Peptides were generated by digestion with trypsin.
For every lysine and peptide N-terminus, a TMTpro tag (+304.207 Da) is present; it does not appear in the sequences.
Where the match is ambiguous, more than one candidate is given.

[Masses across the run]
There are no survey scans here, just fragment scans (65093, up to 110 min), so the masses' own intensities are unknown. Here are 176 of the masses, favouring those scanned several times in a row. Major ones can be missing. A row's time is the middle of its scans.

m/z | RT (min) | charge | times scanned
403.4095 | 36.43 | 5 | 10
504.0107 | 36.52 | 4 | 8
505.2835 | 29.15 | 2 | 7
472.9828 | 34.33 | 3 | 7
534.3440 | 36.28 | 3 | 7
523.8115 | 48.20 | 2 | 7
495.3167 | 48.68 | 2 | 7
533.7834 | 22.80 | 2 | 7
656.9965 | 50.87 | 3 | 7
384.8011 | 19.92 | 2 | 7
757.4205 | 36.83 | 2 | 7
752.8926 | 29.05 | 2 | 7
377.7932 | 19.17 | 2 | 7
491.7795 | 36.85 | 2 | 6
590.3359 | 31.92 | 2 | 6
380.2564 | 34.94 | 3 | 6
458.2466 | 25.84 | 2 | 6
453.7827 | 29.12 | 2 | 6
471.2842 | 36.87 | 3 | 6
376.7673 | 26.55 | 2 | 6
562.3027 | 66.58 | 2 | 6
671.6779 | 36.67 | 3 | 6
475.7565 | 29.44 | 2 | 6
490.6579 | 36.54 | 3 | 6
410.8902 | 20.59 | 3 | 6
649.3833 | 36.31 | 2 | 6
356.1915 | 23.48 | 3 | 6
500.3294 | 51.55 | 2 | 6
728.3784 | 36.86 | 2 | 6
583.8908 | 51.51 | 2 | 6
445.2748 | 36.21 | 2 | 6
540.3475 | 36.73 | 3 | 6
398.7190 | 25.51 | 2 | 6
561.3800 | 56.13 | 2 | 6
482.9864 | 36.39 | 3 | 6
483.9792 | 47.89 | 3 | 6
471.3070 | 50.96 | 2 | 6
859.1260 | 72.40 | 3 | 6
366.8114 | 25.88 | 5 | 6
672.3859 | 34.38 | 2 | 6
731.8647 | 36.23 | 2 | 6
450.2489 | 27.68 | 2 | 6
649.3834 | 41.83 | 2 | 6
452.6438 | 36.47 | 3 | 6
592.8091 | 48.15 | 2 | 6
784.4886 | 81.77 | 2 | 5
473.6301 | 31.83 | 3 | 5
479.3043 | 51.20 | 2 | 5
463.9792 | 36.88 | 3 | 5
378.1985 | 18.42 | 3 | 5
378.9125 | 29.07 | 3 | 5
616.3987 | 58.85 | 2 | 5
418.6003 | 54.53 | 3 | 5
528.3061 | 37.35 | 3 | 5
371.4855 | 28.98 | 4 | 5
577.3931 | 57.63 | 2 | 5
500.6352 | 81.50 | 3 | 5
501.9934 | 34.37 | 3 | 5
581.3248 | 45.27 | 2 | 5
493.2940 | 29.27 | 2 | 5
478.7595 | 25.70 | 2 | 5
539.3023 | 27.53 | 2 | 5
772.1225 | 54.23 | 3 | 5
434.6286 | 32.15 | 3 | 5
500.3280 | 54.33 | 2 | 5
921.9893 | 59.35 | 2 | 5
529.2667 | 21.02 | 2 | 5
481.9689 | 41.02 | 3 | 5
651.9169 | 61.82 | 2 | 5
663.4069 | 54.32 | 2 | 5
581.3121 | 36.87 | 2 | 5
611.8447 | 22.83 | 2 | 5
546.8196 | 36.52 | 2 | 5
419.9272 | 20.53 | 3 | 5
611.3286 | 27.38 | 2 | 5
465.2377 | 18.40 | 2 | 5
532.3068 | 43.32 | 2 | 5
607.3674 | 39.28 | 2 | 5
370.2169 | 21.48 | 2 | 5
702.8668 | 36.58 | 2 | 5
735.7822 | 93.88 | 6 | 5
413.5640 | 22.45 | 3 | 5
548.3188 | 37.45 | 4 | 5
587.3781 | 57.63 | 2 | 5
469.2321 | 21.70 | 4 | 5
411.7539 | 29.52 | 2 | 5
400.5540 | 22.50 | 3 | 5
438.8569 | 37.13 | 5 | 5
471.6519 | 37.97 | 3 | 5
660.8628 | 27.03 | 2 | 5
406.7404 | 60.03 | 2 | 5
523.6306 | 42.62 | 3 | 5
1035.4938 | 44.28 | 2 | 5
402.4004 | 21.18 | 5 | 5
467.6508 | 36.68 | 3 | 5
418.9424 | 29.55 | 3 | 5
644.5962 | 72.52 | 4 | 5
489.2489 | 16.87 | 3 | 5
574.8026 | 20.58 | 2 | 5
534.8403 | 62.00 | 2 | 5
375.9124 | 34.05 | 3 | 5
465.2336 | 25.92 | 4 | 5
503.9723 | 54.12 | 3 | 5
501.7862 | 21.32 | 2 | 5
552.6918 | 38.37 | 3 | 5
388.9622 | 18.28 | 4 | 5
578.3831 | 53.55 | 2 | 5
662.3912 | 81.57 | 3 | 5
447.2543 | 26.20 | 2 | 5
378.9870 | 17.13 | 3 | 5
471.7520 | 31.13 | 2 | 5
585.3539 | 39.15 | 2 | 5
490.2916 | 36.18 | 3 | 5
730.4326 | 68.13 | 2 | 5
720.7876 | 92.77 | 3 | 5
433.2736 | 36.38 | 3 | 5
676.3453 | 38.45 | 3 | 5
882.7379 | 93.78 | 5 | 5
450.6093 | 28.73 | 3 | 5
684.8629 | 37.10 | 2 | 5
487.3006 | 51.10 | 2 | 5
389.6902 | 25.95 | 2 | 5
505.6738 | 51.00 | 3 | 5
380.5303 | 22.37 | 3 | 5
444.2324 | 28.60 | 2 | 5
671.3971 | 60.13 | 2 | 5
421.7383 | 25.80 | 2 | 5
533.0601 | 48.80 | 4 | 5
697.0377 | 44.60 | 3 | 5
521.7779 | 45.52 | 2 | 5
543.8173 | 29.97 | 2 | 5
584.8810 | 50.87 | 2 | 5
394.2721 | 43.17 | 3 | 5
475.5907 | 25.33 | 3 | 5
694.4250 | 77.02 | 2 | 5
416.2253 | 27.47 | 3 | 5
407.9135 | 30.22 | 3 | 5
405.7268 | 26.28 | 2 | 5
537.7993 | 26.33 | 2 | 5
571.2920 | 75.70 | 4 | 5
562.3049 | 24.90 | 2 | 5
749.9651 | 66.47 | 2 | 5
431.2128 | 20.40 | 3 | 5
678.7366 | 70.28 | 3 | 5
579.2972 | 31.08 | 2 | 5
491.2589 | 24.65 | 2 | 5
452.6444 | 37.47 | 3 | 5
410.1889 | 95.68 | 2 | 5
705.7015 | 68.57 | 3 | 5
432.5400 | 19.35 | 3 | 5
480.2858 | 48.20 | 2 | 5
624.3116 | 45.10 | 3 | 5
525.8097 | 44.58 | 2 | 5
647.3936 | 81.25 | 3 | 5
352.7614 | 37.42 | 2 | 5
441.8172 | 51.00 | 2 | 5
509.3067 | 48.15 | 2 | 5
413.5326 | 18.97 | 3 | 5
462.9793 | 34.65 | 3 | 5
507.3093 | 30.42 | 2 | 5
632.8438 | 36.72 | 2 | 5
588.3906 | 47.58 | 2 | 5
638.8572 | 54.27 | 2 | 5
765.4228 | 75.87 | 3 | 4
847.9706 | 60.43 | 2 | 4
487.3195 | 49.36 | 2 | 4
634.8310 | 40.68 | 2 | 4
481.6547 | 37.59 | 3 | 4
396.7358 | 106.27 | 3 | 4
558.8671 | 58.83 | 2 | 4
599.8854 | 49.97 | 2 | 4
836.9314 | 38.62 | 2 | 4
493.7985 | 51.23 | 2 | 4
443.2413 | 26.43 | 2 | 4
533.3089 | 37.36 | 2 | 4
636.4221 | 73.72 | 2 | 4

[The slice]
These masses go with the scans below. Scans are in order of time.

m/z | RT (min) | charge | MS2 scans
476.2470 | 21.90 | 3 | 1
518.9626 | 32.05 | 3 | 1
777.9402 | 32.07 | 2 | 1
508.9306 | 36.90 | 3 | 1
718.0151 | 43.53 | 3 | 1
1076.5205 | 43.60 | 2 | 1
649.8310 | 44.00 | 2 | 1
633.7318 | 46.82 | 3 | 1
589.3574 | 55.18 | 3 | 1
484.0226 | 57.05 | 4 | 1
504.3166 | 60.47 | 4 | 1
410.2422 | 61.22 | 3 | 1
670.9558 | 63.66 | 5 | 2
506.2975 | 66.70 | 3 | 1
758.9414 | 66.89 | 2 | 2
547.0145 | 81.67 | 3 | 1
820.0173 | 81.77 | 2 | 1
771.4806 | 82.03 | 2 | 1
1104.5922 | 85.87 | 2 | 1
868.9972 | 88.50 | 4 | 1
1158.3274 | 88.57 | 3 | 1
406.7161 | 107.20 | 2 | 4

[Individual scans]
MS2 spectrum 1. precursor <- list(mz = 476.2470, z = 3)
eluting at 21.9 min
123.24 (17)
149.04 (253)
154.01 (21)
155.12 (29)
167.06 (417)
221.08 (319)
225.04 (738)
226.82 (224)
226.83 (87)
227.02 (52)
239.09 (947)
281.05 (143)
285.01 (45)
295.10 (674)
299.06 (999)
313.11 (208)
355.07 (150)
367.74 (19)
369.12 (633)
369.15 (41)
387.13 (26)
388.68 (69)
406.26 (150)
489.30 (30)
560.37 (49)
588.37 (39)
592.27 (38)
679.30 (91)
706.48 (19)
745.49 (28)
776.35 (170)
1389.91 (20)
Candidate sequences: no peptide assigned

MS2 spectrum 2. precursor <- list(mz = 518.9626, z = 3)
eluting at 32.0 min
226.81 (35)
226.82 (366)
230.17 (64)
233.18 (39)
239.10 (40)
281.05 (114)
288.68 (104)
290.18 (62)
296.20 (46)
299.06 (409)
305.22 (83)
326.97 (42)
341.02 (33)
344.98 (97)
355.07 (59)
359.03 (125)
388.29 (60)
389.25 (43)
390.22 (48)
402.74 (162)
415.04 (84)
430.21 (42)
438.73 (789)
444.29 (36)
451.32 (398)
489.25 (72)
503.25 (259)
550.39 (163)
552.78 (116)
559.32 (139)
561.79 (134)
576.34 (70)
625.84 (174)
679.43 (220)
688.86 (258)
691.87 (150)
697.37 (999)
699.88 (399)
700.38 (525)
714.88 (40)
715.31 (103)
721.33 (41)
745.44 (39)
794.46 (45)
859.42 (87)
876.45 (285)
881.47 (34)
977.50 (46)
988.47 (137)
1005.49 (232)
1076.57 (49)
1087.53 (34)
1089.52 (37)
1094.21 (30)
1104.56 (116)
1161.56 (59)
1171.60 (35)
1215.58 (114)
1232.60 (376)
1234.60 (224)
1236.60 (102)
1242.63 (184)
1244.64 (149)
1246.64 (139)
Candidate sequences: {"RDANDEVK": 0.99}
Labelled peaks: 451.32 (y1), 550.39 (y2), 679.43 (y3), 794.46 (y4), 576.34 (b2), 288.68 (b2++), 876.45 (b5), 438.73 (b5++), 1005.49 (b6), 503.25 (b6++), 1104.56 (b7), 552.78 (b7++), 559.32 (b2-NH3), 859.42 (b5-NH3), 430.21 (b5-NH3++), 988.47 (b6-NH3), 1087.53 (b7-NH3), 977.50 (a6), 1076.57 (a7), 305.22 (intact tag)

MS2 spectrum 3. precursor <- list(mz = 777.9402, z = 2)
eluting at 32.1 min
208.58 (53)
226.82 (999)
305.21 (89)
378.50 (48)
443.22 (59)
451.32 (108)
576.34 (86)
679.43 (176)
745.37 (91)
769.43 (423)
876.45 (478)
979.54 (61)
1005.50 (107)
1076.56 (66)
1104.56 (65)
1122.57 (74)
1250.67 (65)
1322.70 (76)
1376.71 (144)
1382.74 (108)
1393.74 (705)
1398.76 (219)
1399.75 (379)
Same neutral mass as scan 2, in a different charge state and at about the same time. Recurring here: that scan's b2, b5, b6, b7, y1 and y3.
Candidate sequences: {"RDANDEVK": 0.95}
Labelled peaks: 451.32 (y1), 679.43 (y3), 979.54 (y6), 576.34 (b2), 876.45 (b5), 1005.50 (b6), 1104.56 (b7), 1076.56 (y7-H2O), 769.43 (parent-NH3++), 305.21 (intact tag)

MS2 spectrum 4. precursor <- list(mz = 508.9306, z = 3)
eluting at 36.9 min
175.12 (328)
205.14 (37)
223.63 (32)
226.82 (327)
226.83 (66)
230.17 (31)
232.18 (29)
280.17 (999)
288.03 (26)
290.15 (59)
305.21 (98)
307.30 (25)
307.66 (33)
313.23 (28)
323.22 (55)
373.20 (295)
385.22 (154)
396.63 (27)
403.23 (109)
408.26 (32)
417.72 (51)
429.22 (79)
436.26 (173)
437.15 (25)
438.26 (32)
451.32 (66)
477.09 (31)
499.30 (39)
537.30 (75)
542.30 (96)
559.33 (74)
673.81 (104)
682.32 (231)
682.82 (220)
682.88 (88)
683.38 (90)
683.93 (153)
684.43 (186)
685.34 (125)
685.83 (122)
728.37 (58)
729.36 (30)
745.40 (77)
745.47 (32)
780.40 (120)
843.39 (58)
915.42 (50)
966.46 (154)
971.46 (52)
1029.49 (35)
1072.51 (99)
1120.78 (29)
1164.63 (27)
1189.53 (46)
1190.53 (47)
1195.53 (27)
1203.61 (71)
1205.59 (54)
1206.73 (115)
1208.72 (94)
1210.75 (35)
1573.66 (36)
Candidate sequences: {"MTQDADIRDR": 0.99}
Labelled peaks: 175.12 (y1), 290.15 (y2), 223.63 (y3++), 559.33 (y4), 280.17 (y4++), 745.40 (y6), 373.20 (y6++), 436.26 (b1), 537.30 (b2), 966.46 (b6), 429.22 (y3-NH3), 542.30 (y4-NH3), 728.37 (y6-NH3), 843.39 (y7-NH3), 971.46 (y8-NH3), 1072.51 (y9-NH3), 408.26 (a1), 385.22 (internal DIR), 305.21 (intact tag)

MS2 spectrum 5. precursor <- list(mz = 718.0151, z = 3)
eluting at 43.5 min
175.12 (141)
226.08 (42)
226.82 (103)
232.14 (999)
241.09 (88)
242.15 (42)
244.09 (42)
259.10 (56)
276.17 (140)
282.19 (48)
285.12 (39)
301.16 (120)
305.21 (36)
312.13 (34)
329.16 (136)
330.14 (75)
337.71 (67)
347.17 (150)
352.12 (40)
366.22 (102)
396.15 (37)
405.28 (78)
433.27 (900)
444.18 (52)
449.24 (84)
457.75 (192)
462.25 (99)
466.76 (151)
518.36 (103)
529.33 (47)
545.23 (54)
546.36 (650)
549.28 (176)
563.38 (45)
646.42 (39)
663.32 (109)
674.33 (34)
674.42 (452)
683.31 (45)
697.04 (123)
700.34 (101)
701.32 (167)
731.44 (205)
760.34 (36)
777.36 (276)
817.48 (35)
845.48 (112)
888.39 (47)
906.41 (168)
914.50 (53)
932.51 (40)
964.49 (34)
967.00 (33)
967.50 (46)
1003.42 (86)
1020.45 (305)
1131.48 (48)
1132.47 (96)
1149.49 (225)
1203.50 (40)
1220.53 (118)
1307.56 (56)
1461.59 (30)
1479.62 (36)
Candidate sequences: {"QIQGNSAENENNSWTR": 0.99}
Labelled peaks: 175.12 (y1), 276.17 (y2), 462.25 (y3), 549.28 (y4), 663.32 (y5), 777.36 (y6), 906.41 (y7), 1020.45 (y8), 1149.49 (y9), 1220.53 (y10), 1307.56 (y11), 433.27 (b1), 546.36 (b2), 674.42 (b3), 731.44 (b4), 845.48 (b5), 932.51 (b6), 760.34 (y6-NH3), 888.39 (y7-H2O), 1003.42 (y8-NH3), 1131.48 (y9-H2O), 1132.47 (y9-NH3), 1203.50 (y10-NH3), 1461.59 (y13-NH3), 529.33 (b2-NH3), 914.50 (b6-H2O), 405.28 (a1), 518.36 (a2), 646.42 (a3), 817.48 (a5), 226.08 (internal EN-H2O), 241.09 (internal GNS-H2O), 242.15 (internal IQ), 244.09 (internal EN), 259.10 (internal GNS), 330.14 (internal GNSA), 305.21 (intact tag)

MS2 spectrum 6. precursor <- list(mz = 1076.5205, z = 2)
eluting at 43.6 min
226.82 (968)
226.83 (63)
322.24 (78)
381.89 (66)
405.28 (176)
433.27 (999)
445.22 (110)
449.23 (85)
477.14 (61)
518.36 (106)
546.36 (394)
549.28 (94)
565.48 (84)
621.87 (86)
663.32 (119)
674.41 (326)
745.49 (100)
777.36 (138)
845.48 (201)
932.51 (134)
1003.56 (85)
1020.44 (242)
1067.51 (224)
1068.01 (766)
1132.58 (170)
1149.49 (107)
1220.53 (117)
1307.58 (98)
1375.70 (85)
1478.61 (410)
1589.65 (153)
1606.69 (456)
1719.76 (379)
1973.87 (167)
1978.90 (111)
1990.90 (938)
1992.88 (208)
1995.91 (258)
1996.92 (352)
Same neutral mass as scan 5, at another charge and at about the same time. The peaks in common include scan 5's b6, y4, y5, y6, y8, y9, y10 and y11.
Candidate sequences: {"QIQGNSAENENNSWTR": 0.99}
Labelled peaks: 549.28 (y4), 663.32 (y5), 777.36 (y6), 1020.44 (y8), 1149.49 (y9), 1220.53 (y10), 1307.58 (y11), 1478.61 (y13), 1606.69 (y14), 1719.76 (y15), 433.27 (b1), 546.36 (b2), 674.41 (b3), 845.48 (b5), 932.51 (b6), 1003.56 (b7), 1132.58 (b8), 1375.70 (b10), 445.22 (y3-NH3), 1589.65 (y14-NH3), 405.28 (a1), 518.36 (a2), 1067.51 (parent-H2O++), 1068.01 (parent-NH3++)

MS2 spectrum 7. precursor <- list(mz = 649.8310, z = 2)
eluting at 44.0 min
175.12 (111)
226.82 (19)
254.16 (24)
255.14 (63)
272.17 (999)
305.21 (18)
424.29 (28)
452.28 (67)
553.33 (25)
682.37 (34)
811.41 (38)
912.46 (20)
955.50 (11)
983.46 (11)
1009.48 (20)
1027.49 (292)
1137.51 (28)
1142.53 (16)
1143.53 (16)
Candidate sequences: {"FTEETDPR": 0.99}
Labelled peaks: 175.12 (y1), 272.17 (y2), 452.28 (b1), 553.33 (b2), 682.37 (b3), 811.41 (b4), 912.46 (b5), 1027.49 (b6), 254.16 (y2-H2O), 255.14 (y2-NH3), 1009.48 (b6-H2O), 424.29 (a1), 305.21 (intact tag)

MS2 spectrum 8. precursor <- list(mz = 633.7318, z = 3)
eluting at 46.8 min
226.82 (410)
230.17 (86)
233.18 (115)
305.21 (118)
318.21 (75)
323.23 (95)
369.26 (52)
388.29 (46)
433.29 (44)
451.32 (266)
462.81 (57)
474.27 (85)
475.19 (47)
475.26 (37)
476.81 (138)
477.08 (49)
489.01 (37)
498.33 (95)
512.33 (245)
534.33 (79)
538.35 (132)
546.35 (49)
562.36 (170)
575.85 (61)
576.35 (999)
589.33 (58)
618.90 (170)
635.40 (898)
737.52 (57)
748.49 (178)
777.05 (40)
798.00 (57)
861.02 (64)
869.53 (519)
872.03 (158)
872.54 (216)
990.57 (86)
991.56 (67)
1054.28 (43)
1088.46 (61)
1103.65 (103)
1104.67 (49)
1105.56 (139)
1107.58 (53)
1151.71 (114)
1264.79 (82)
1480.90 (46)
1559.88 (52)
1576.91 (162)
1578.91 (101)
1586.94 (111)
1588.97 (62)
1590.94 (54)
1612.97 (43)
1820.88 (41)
Candidate sequences: {"KQSAQLPSK": 0.99}
Labelled peaks: 451.32 (y1), 538.35 (y2), 635.40 (y3), 318.21 (y3++), 748.49 (y4), 737.52 (b1), 369.26 (b1++), 433.29 (b2++), 476.81 (b3++), 512.33 (b4++), 1151.71 (b5), 576.35 (b5++), 1264.79 (b6), 305.21 (intact tag)

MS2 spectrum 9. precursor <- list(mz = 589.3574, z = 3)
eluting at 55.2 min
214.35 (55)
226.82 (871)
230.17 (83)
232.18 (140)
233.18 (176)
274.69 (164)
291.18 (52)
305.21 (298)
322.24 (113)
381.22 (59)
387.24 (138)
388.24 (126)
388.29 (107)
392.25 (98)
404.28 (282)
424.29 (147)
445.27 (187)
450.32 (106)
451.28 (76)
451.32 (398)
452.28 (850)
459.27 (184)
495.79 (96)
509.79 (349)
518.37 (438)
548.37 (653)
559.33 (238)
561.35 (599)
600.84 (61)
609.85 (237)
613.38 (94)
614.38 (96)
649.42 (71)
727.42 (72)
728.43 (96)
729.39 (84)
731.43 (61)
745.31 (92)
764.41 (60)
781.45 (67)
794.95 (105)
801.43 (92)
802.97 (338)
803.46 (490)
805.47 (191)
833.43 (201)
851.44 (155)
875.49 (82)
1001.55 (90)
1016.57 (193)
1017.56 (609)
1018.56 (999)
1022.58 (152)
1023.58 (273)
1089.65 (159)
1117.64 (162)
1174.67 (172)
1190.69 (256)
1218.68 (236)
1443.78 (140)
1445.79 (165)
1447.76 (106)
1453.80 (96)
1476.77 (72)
Candidate sequences: {"RWNGVTVTPK": 0.99}
Labelled peaks: 451.32 (y1), 548.37 (y2), 274.69 (y2++), 649.42 (y3), 381.22 (b3++), 459.27 (b5++), 1018.56 (b6), 509.79 (b6++), 1117.64 (b7), 559.33 (b7++), 1218.68 (b8), 609.85 (b8++), 801.43 (b4-NH3), 1001.55 (b6-NH3), 600.84 (b8-H2O++), 1089.65 (a7), 1190.69 (a8), 305.21 (intact tag)

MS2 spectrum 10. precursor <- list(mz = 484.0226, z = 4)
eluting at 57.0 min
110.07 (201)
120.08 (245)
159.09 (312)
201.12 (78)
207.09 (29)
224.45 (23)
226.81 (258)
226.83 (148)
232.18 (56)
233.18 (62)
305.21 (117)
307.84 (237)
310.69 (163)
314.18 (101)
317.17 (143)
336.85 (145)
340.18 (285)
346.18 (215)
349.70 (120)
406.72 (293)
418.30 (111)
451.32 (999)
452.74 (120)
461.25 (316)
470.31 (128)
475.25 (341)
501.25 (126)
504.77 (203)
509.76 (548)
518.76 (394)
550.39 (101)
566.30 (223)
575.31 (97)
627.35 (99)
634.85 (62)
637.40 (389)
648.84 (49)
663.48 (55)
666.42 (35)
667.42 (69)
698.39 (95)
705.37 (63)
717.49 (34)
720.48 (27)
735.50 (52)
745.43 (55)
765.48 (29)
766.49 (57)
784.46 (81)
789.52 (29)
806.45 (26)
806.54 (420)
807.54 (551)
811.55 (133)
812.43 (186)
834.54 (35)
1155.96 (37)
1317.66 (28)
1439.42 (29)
Candidate sequences: {"AGGHANHSLFWK": 0.99}
Labelled peaks: 451.32 (y1), 637.40 (y2), 784.46 (y3), 627.35 (b4), 314.18 (b4++), 698.39 (b5), 349.70 (b5++), 812.43 (b6), 406.72 (b6++), 475.25 (b7++), 317.17 (b7+++), 518.76 (b8++), 346.18 (b8+++), 575.31 (b9++), 648.84 (b10++), 310.69 (y2-NH3++), 509.76 (b8-H2O++), 566.30 (b9-H2O++), 201.12 (internal SL), 110.07 (imm(H)), 120.08 (imm(F)), 159.09 (imm(W)), 305.21 (intact tag)

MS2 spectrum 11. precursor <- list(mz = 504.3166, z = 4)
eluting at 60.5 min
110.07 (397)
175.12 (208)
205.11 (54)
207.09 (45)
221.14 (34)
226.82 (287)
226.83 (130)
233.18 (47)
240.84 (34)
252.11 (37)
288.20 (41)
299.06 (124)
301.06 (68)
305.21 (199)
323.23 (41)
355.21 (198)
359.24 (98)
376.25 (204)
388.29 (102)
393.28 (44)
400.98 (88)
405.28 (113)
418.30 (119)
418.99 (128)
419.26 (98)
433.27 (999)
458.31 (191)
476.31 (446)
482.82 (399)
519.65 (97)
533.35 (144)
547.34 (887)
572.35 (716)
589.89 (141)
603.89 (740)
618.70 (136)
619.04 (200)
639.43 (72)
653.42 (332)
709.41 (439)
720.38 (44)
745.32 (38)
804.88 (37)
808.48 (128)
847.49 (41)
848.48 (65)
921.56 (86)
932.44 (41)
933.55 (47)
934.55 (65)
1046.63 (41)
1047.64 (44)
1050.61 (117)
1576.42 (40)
Candidate sequences: {"LNKELVHNVALR": 0.99}
Labelled peaks: 175.12 (y1), 288.20 (y2), 359.24 (y3), 458.31 (y4), 572.35 (y5), 709.41 (y6), 355.21 (y6++), 808.48 (y7), 921.56 (y8), 1050.61 (y9), 418.30 (b1), 482.82 (b3++), 547.34 (b4++), 603.89 (b5++), 653.42 (b6++), 519.65 (b8+++), 252.11 (internal HN), 110.07 (imm(H)), 305.21 (intact tag)

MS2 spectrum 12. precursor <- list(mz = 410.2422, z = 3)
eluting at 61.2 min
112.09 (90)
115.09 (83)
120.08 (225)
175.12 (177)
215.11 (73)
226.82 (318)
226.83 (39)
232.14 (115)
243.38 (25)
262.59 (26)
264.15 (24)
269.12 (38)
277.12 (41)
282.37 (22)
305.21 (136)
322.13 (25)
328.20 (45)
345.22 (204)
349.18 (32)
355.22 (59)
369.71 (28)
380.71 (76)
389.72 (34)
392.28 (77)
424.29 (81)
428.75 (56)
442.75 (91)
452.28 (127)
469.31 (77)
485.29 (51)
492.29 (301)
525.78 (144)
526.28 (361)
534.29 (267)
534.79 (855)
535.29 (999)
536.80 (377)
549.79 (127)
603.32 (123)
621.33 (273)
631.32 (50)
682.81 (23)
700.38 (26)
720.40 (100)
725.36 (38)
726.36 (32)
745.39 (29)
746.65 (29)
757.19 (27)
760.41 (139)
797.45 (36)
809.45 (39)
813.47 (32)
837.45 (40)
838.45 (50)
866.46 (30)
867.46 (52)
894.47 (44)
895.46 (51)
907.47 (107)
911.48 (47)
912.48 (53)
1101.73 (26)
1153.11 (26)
Candidate sequences: {"FREFLGR": 0.99}
Labelled peaks: 175.12 (y1), 232.14 (y2), 345.22 (y3), 492.29 (y4), 621.33 (y5), 452.28 (b1), 442.75 (b4++), 215.11 (y2-NH3), 328.20 (y3-NH3), 603.32 (y5-H2O), 760.41 (y6-NH3), 380.71 (y6-NH3++), 720.40 (b3-NH3), 424.29 (a1), 112.09 (imm(R-NH3)), 120.08 (imm(F)), 305.21 (intact tag)

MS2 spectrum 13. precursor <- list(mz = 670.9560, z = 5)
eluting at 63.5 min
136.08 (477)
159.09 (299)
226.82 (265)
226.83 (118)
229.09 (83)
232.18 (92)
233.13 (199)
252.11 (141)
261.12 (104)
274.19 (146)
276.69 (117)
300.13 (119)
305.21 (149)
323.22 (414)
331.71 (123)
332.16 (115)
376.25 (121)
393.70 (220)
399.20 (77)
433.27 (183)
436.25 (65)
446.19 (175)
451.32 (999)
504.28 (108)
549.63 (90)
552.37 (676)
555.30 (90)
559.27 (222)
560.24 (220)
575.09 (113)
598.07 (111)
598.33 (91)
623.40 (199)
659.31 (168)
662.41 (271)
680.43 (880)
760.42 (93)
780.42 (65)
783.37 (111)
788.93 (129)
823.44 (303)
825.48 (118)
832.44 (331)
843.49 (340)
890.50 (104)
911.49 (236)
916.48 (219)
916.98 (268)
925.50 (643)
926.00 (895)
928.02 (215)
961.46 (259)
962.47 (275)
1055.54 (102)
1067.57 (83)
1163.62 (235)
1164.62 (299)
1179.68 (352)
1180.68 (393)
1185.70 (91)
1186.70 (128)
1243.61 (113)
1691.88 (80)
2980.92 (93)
Candidate sequences: {"NHGHIINIGSTAGSWPYAGGNVYGATK": 0.90}
Labelled peaks: 451.32 (y1), 552.37 (y2), 276.69 (y2++), 623.40 (y3), 680.43 (y4), 843.49 (y5), 760.42 (b12++), 788.93 (b13++), 832.44 (b14++), 555.30 (b14+++), 1055.54 (b17++), 662.41 (y4-H2O), 331.71 (y4-H2O++), 825.48 (y5-H2O), 823.44 (b14-H2O++), 229.09 (internal GGN), 233.13 (internal PY-CO), 261.12 (internal PY), 300.13 (internal AGGN), 332.16 (internal PYA), 560.24 (internal PYAGGN), 136.08 (imm(Y)), 159.09 (imm(W)), 305.21 (intact tag)

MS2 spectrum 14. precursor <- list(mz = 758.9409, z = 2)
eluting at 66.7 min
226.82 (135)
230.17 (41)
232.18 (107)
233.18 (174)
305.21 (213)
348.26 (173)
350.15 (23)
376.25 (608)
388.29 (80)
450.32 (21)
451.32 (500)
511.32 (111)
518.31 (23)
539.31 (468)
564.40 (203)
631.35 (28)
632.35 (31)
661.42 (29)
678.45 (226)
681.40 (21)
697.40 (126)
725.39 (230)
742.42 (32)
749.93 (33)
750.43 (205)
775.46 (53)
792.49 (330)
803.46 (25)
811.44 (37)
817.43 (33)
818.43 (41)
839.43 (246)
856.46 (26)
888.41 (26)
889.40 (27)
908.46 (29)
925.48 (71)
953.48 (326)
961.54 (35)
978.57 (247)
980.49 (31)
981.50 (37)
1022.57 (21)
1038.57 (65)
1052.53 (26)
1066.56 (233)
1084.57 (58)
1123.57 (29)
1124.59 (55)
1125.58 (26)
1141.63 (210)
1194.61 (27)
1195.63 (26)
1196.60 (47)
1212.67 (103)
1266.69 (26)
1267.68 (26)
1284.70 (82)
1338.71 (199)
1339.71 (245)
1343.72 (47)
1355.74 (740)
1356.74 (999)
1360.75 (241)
Candidate sequences: {"AYWNNLK": 0.99}
Labelled peaks: 451.32 (y1), 564.40 (y2), 678.45 (y3), 792.49 (y4), 978.57 (y5), 1141.63 (y6), 376.25 (b1), 539.31 (b2), 725.39 (b3), 839.43 (b4), 953.48 (b5), 1066.56 (b6), 661.42 (y3-NH3), 775.46 (y4-NH3), 961.54 (y5-NH3), 1124.59 (y6-NH3), 348.26 (a1), 511.32 (a2), 697.40 (a3), 811.44 (a4), 925.48 (a5), 1038.57 (a6), 749.93 (parent-H2O++), 750.43 (parent-NH3++), 350.15 (internal YW), 305.21 (intact tag)

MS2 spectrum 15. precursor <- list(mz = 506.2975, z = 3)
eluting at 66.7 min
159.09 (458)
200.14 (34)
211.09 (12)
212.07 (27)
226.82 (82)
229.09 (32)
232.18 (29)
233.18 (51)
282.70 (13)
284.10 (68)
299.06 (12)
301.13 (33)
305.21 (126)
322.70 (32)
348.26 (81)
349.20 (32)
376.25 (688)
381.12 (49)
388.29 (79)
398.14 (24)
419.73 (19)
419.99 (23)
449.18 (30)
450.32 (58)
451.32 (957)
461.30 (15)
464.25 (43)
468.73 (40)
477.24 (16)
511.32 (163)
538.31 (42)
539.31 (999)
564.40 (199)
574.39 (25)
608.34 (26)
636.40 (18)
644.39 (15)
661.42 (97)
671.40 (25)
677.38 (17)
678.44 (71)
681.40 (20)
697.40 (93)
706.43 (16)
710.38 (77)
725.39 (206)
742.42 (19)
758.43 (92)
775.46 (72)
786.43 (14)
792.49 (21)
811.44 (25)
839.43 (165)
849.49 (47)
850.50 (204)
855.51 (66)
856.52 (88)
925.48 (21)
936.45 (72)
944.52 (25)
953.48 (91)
Same neutral mass as scan 14, in a different charge state and at about the same time. Recurring here: scan 14's b2, b3, b4, b5, y1, y2, y3 and y4.
Candidate sequences: {"AYWNNLK": 0.99}
Labelled peaks: 451.32 (y1), 564.40 (y2), 282.70 (y2++), 678.44 (y3), 792.49 (y4), 376.25 (b1), 539.31 (b2), 725.39 (b3), 839.43 (b4), 953.48 (b5), 661.42 (y3-NH3), 775.46 (y4-NH3), 936.45 (b5-NH3), 348.26 (a1), 511.32 (a2), 697.40 (a3), 811.44 (a4), 925.48 (a5), 229.09 (internal NN), 301.13 (internal WN), 159.09 (imm(W)), 305.21 (intact tag)

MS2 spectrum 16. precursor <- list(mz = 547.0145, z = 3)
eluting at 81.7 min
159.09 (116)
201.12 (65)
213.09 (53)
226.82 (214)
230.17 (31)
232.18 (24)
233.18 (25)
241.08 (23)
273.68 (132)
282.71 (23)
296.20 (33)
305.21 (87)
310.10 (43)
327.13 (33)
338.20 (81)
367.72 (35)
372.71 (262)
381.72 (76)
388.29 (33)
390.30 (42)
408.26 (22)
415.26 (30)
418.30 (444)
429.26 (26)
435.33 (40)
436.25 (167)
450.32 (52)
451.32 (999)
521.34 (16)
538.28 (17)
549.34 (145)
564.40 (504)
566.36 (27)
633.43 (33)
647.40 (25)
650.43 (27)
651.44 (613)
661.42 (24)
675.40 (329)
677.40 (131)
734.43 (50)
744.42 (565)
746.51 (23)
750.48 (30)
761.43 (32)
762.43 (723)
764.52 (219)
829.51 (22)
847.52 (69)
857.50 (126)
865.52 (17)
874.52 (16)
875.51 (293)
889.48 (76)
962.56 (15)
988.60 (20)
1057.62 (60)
Candidate sequences: {"IQESILSLK": 0.99}
Labelled peaks: 451.32 (y1), 564.40 (y2), 282.71 (y2++), 651.44 (y3), 764.52 (y4), 418.30 (b1), 675.40 (b3), 762.43 (b4), 875.51 (b5), 988.60 (b6), 633.43 (y3-H2O), 746.51 (y4-H2O), 744.42 (b4-H2O), 857.50 (b5-H2O), 1057.62 (b7-H2O), 390.30 (a1), 647.40 (a3), 734.43 (a4), 847.52 (a5), 201.12 (internal SI), 305.21 (intact tag)

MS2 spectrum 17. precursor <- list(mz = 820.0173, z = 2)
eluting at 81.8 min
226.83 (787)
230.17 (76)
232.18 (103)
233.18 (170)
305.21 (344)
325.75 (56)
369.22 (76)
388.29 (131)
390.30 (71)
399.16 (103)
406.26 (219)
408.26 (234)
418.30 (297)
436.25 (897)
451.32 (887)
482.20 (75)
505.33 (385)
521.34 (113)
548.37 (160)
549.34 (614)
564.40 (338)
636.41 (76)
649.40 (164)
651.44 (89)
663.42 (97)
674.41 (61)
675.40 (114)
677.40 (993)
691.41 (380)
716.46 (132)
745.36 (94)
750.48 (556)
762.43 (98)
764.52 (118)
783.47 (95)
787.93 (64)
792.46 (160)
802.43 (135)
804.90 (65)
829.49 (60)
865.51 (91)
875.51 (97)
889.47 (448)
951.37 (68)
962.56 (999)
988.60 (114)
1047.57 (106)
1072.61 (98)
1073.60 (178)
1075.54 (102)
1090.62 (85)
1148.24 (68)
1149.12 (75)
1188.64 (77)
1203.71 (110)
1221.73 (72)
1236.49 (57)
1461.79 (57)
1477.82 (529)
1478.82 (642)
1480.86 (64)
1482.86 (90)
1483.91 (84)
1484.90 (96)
Same neutral mass as scan 16, in a different charge state and at about the same time. The peaks in common include scan 16's b3, b4, b5, b6, y1, y2, y3 and y4.
Candidate sequences: {"IQESILSLK": 0.99}
Labelled peaks: 451.32 (y1), 564.40 (y2), 651.44 (y3), 764.52 (y4), 1221.73 (y8), 418.30 (b1), 675.40 (b3), 762.43 (b4), 875.51 (b5), 988.60 (b6), 390.30 (a1), 305.21 (intact tag)
Likely interfering peptide: MIQPDWLK (2+, m/z 819.98): 549.34 (b2), 677.40 (b3), 750.48 (y3), 865.51 (y4), 889.47 (b5), 962.56 (y5), 1090.62 (y6), 1188.64 (b7)

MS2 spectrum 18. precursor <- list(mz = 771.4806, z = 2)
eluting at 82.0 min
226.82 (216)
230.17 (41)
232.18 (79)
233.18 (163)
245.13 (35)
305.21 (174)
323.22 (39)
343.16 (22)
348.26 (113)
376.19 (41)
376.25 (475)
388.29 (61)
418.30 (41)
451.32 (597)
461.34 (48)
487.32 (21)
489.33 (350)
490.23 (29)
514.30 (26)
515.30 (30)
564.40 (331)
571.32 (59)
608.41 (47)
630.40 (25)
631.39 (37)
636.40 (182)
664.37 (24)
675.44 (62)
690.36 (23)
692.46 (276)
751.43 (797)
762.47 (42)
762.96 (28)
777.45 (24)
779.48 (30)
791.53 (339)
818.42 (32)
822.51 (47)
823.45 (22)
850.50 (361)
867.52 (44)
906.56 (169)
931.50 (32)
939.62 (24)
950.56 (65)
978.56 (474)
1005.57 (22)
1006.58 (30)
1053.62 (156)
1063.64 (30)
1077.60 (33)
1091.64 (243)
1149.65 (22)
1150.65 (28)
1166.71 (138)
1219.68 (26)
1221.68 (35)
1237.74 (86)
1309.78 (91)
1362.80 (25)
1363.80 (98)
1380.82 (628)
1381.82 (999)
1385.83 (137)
Candidate sequences: {"ALFDVQIK": 0.99}
Labelled peaks: 451.32 (y1), 564.40 (y2), 692.46 (y3), 791.53 (y4), 906.56 (y5), 1053.62 (y6), 1166.71 (y7), 376.25 (b1), 489.33 (b2), 636.40 (b3), 751.43 (b4), 850.50 (b5), 978.56 (b6), 1091.64 (b7), 675.44 (y3-NH3), 348.26 (a1), 461.34 (a2), 608.41 (a3), 822.51 (a5), 950.56 (a6), 1063.64 (a7), 762.47 (parent-H2O++), 762.96 (parent-NH3++), 343.16 (internal DVQ), 376.19 (internal LFD), 490.23 (internal FDVQ), 305.21 (intact tag)

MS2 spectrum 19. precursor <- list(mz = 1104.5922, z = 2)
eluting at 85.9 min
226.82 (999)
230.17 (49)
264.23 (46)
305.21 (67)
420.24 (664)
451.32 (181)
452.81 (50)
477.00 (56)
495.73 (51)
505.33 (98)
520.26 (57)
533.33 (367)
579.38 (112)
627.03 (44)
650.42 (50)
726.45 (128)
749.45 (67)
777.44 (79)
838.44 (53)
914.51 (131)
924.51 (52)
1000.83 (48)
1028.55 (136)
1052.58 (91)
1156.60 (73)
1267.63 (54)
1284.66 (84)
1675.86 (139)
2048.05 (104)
Candidate sequences: {"DIPFFQQNGMFQK": 0.99}
Labelled peaks: 451.32 (y1), 579.38 (y2), 726.45 (y3), 914.51 (y5), 1028.55 (y6), 1156.60 (y7), 1284.66 (y8), 1675.86 (y11), 838.44 (y11++), 420.24 (b1), 533.33 (b2), 777.44 (b4), 924.51 (b5), 1052.58 (b6), 1267.63 (y8-NH3), 505.33 (a2), 749.45 (a4), 520.26 (internal PFFQ), 305.21 (intact tag)

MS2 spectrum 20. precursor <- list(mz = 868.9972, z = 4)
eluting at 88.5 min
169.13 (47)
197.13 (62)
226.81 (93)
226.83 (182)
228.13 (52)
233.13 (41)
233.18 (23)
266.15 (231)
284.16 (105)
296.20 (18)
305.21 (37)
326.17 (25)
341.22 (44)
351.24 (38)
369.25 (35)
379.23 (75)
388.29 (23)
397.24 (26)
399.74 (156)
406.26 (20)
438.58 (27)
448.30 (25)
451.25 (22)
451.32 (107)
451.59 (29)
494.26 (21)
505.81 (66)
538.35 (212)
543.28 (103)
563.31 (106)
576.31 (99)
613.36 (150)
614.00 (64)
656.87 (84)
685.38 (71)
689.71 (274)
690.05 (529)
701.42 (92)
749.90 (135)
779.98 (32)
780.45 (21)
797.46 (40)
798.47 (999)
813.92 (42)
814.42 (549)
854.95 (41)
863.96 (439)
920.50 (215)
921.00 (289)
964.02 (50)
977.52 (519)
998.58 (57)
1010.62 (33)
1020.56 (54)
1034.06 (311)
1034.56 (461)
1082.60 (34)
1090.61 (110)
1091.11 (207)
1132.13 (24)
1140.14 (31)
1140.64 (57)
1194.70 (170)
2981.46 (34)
Candidate sequences: {"TGKDSQSGEEVLNLLVPVSIPYSK": 0.99}
Labelled peaks: 451.32 (y1), 538.35 (y2), 701.42 (y3), 798.47 (y4), 399.74 (y4++), 998.58 (y6), 1194.70 (y8), 406.26 (b1), 448.30 (b3++), 1010.62 (b4), 505.81 (b4++), 613.36 (b6++), 656.87 (b7++), 685.38 (b8++), 749.90 (b9++), 814.42 (b10++), 863.96 (b11++), 920.50 (b12++), 977.52 (b13++), 1034.06 (b14++), 1090.61 (b15++), 1140.14 (b16++), 780.45 (y4-H2O), 854.95 (b11-H2O++), 169.13 (internal VP-CO), 197.13 (internal VP), 228.13 (internal LN), 266.15 (internal PVS-H2O), 284.16 (internal PVS), 296.20 (internal VPV), 341.22 (internal LNL), 397.24 (internal PVSI), 305.21 (intact tag), 921.00 (b12++ 13C), 1034.56 (b14++ 13C), 1091.11 (b15++ 13C), 1140.64 (b16++ 13C)

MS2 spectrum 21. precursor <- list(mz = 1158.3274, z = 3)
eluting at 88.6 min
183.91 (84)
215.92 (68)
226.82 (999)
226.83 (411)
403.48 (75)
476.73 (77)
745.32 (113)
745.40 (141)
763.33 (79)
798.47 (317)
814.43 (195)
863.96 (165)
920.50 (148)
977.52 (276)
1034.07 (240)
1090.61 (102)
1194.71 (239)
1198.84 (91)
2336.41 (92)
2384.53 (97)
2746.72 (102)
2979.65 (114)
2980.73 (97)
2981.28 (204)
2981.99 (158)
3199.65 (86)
The same neutral mass as scan 20, at another charge and at about the same time. Recurring here: scan 20's b10++, b11++, b12++, b13++, b14++, b15++, y4 and y8.
Candidate sequences: {"TGKDSQSGEEVLNLLVPVSIPYSK": 0.90}
Labelled peaks: 798.47 (y4), 1194.71 (y8), 814.43 (b10++), 863.96 (b11++), 920.50 (b12++), 977.52 (b13++), 1034.07 (b14++), 1090.61 (b15++)

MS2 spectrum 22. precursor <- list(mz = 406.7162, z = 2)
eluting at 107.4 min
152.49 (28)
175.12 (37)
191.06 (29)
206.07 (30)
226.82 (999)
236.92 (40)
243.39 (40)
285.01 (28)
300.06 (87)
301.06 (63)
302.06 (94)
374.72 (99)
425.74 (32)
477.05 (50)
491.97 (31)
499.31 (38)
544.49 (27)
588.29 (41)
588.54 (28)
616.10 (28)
Candidate sequences: none found

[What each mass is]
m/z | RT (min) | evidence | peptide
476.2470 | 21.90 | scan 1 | no label
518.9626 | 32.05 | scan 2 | RDANDEVK
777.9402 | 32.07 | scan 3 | RDANDEVK
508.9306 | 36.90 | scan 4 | MTQDADIRDR
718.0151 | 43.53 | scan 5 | QIQGNSAENENNSWTR
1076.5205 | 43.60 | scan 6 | QIQGNSAENENNSWTR
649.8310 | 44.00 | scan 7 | FTEETDPR
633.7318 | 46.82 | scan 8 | KQSAQLPSK
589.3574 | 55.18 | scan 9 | RWNGVTVTPK
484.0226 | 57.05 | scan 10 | AGGHANHSLFWK
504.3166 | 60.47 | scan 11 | LNKELVHNVALR
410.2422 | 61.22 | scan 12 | FREFLGR
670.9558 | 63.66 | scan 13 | NHGHIINIGSTAGSWPYAGGNVYGATK
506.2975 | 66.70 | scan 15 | AYWNNLK
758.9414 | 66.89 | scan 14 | AYWNNLK
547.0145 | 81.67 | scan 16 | IQESILSLK
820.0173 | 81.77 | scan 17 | IQESILSLK
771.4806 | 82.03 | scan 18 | ALFDVQIK
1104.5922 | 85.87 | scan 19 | DIPFFQQNGMFQK
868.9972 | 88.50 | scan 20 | TGKDSQSGEEVLNLLVPVSIPYSK
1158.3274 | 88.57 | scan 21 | TGKDSQSGEEVLNLLVPVSIPYSK
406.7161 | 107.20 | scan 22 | no label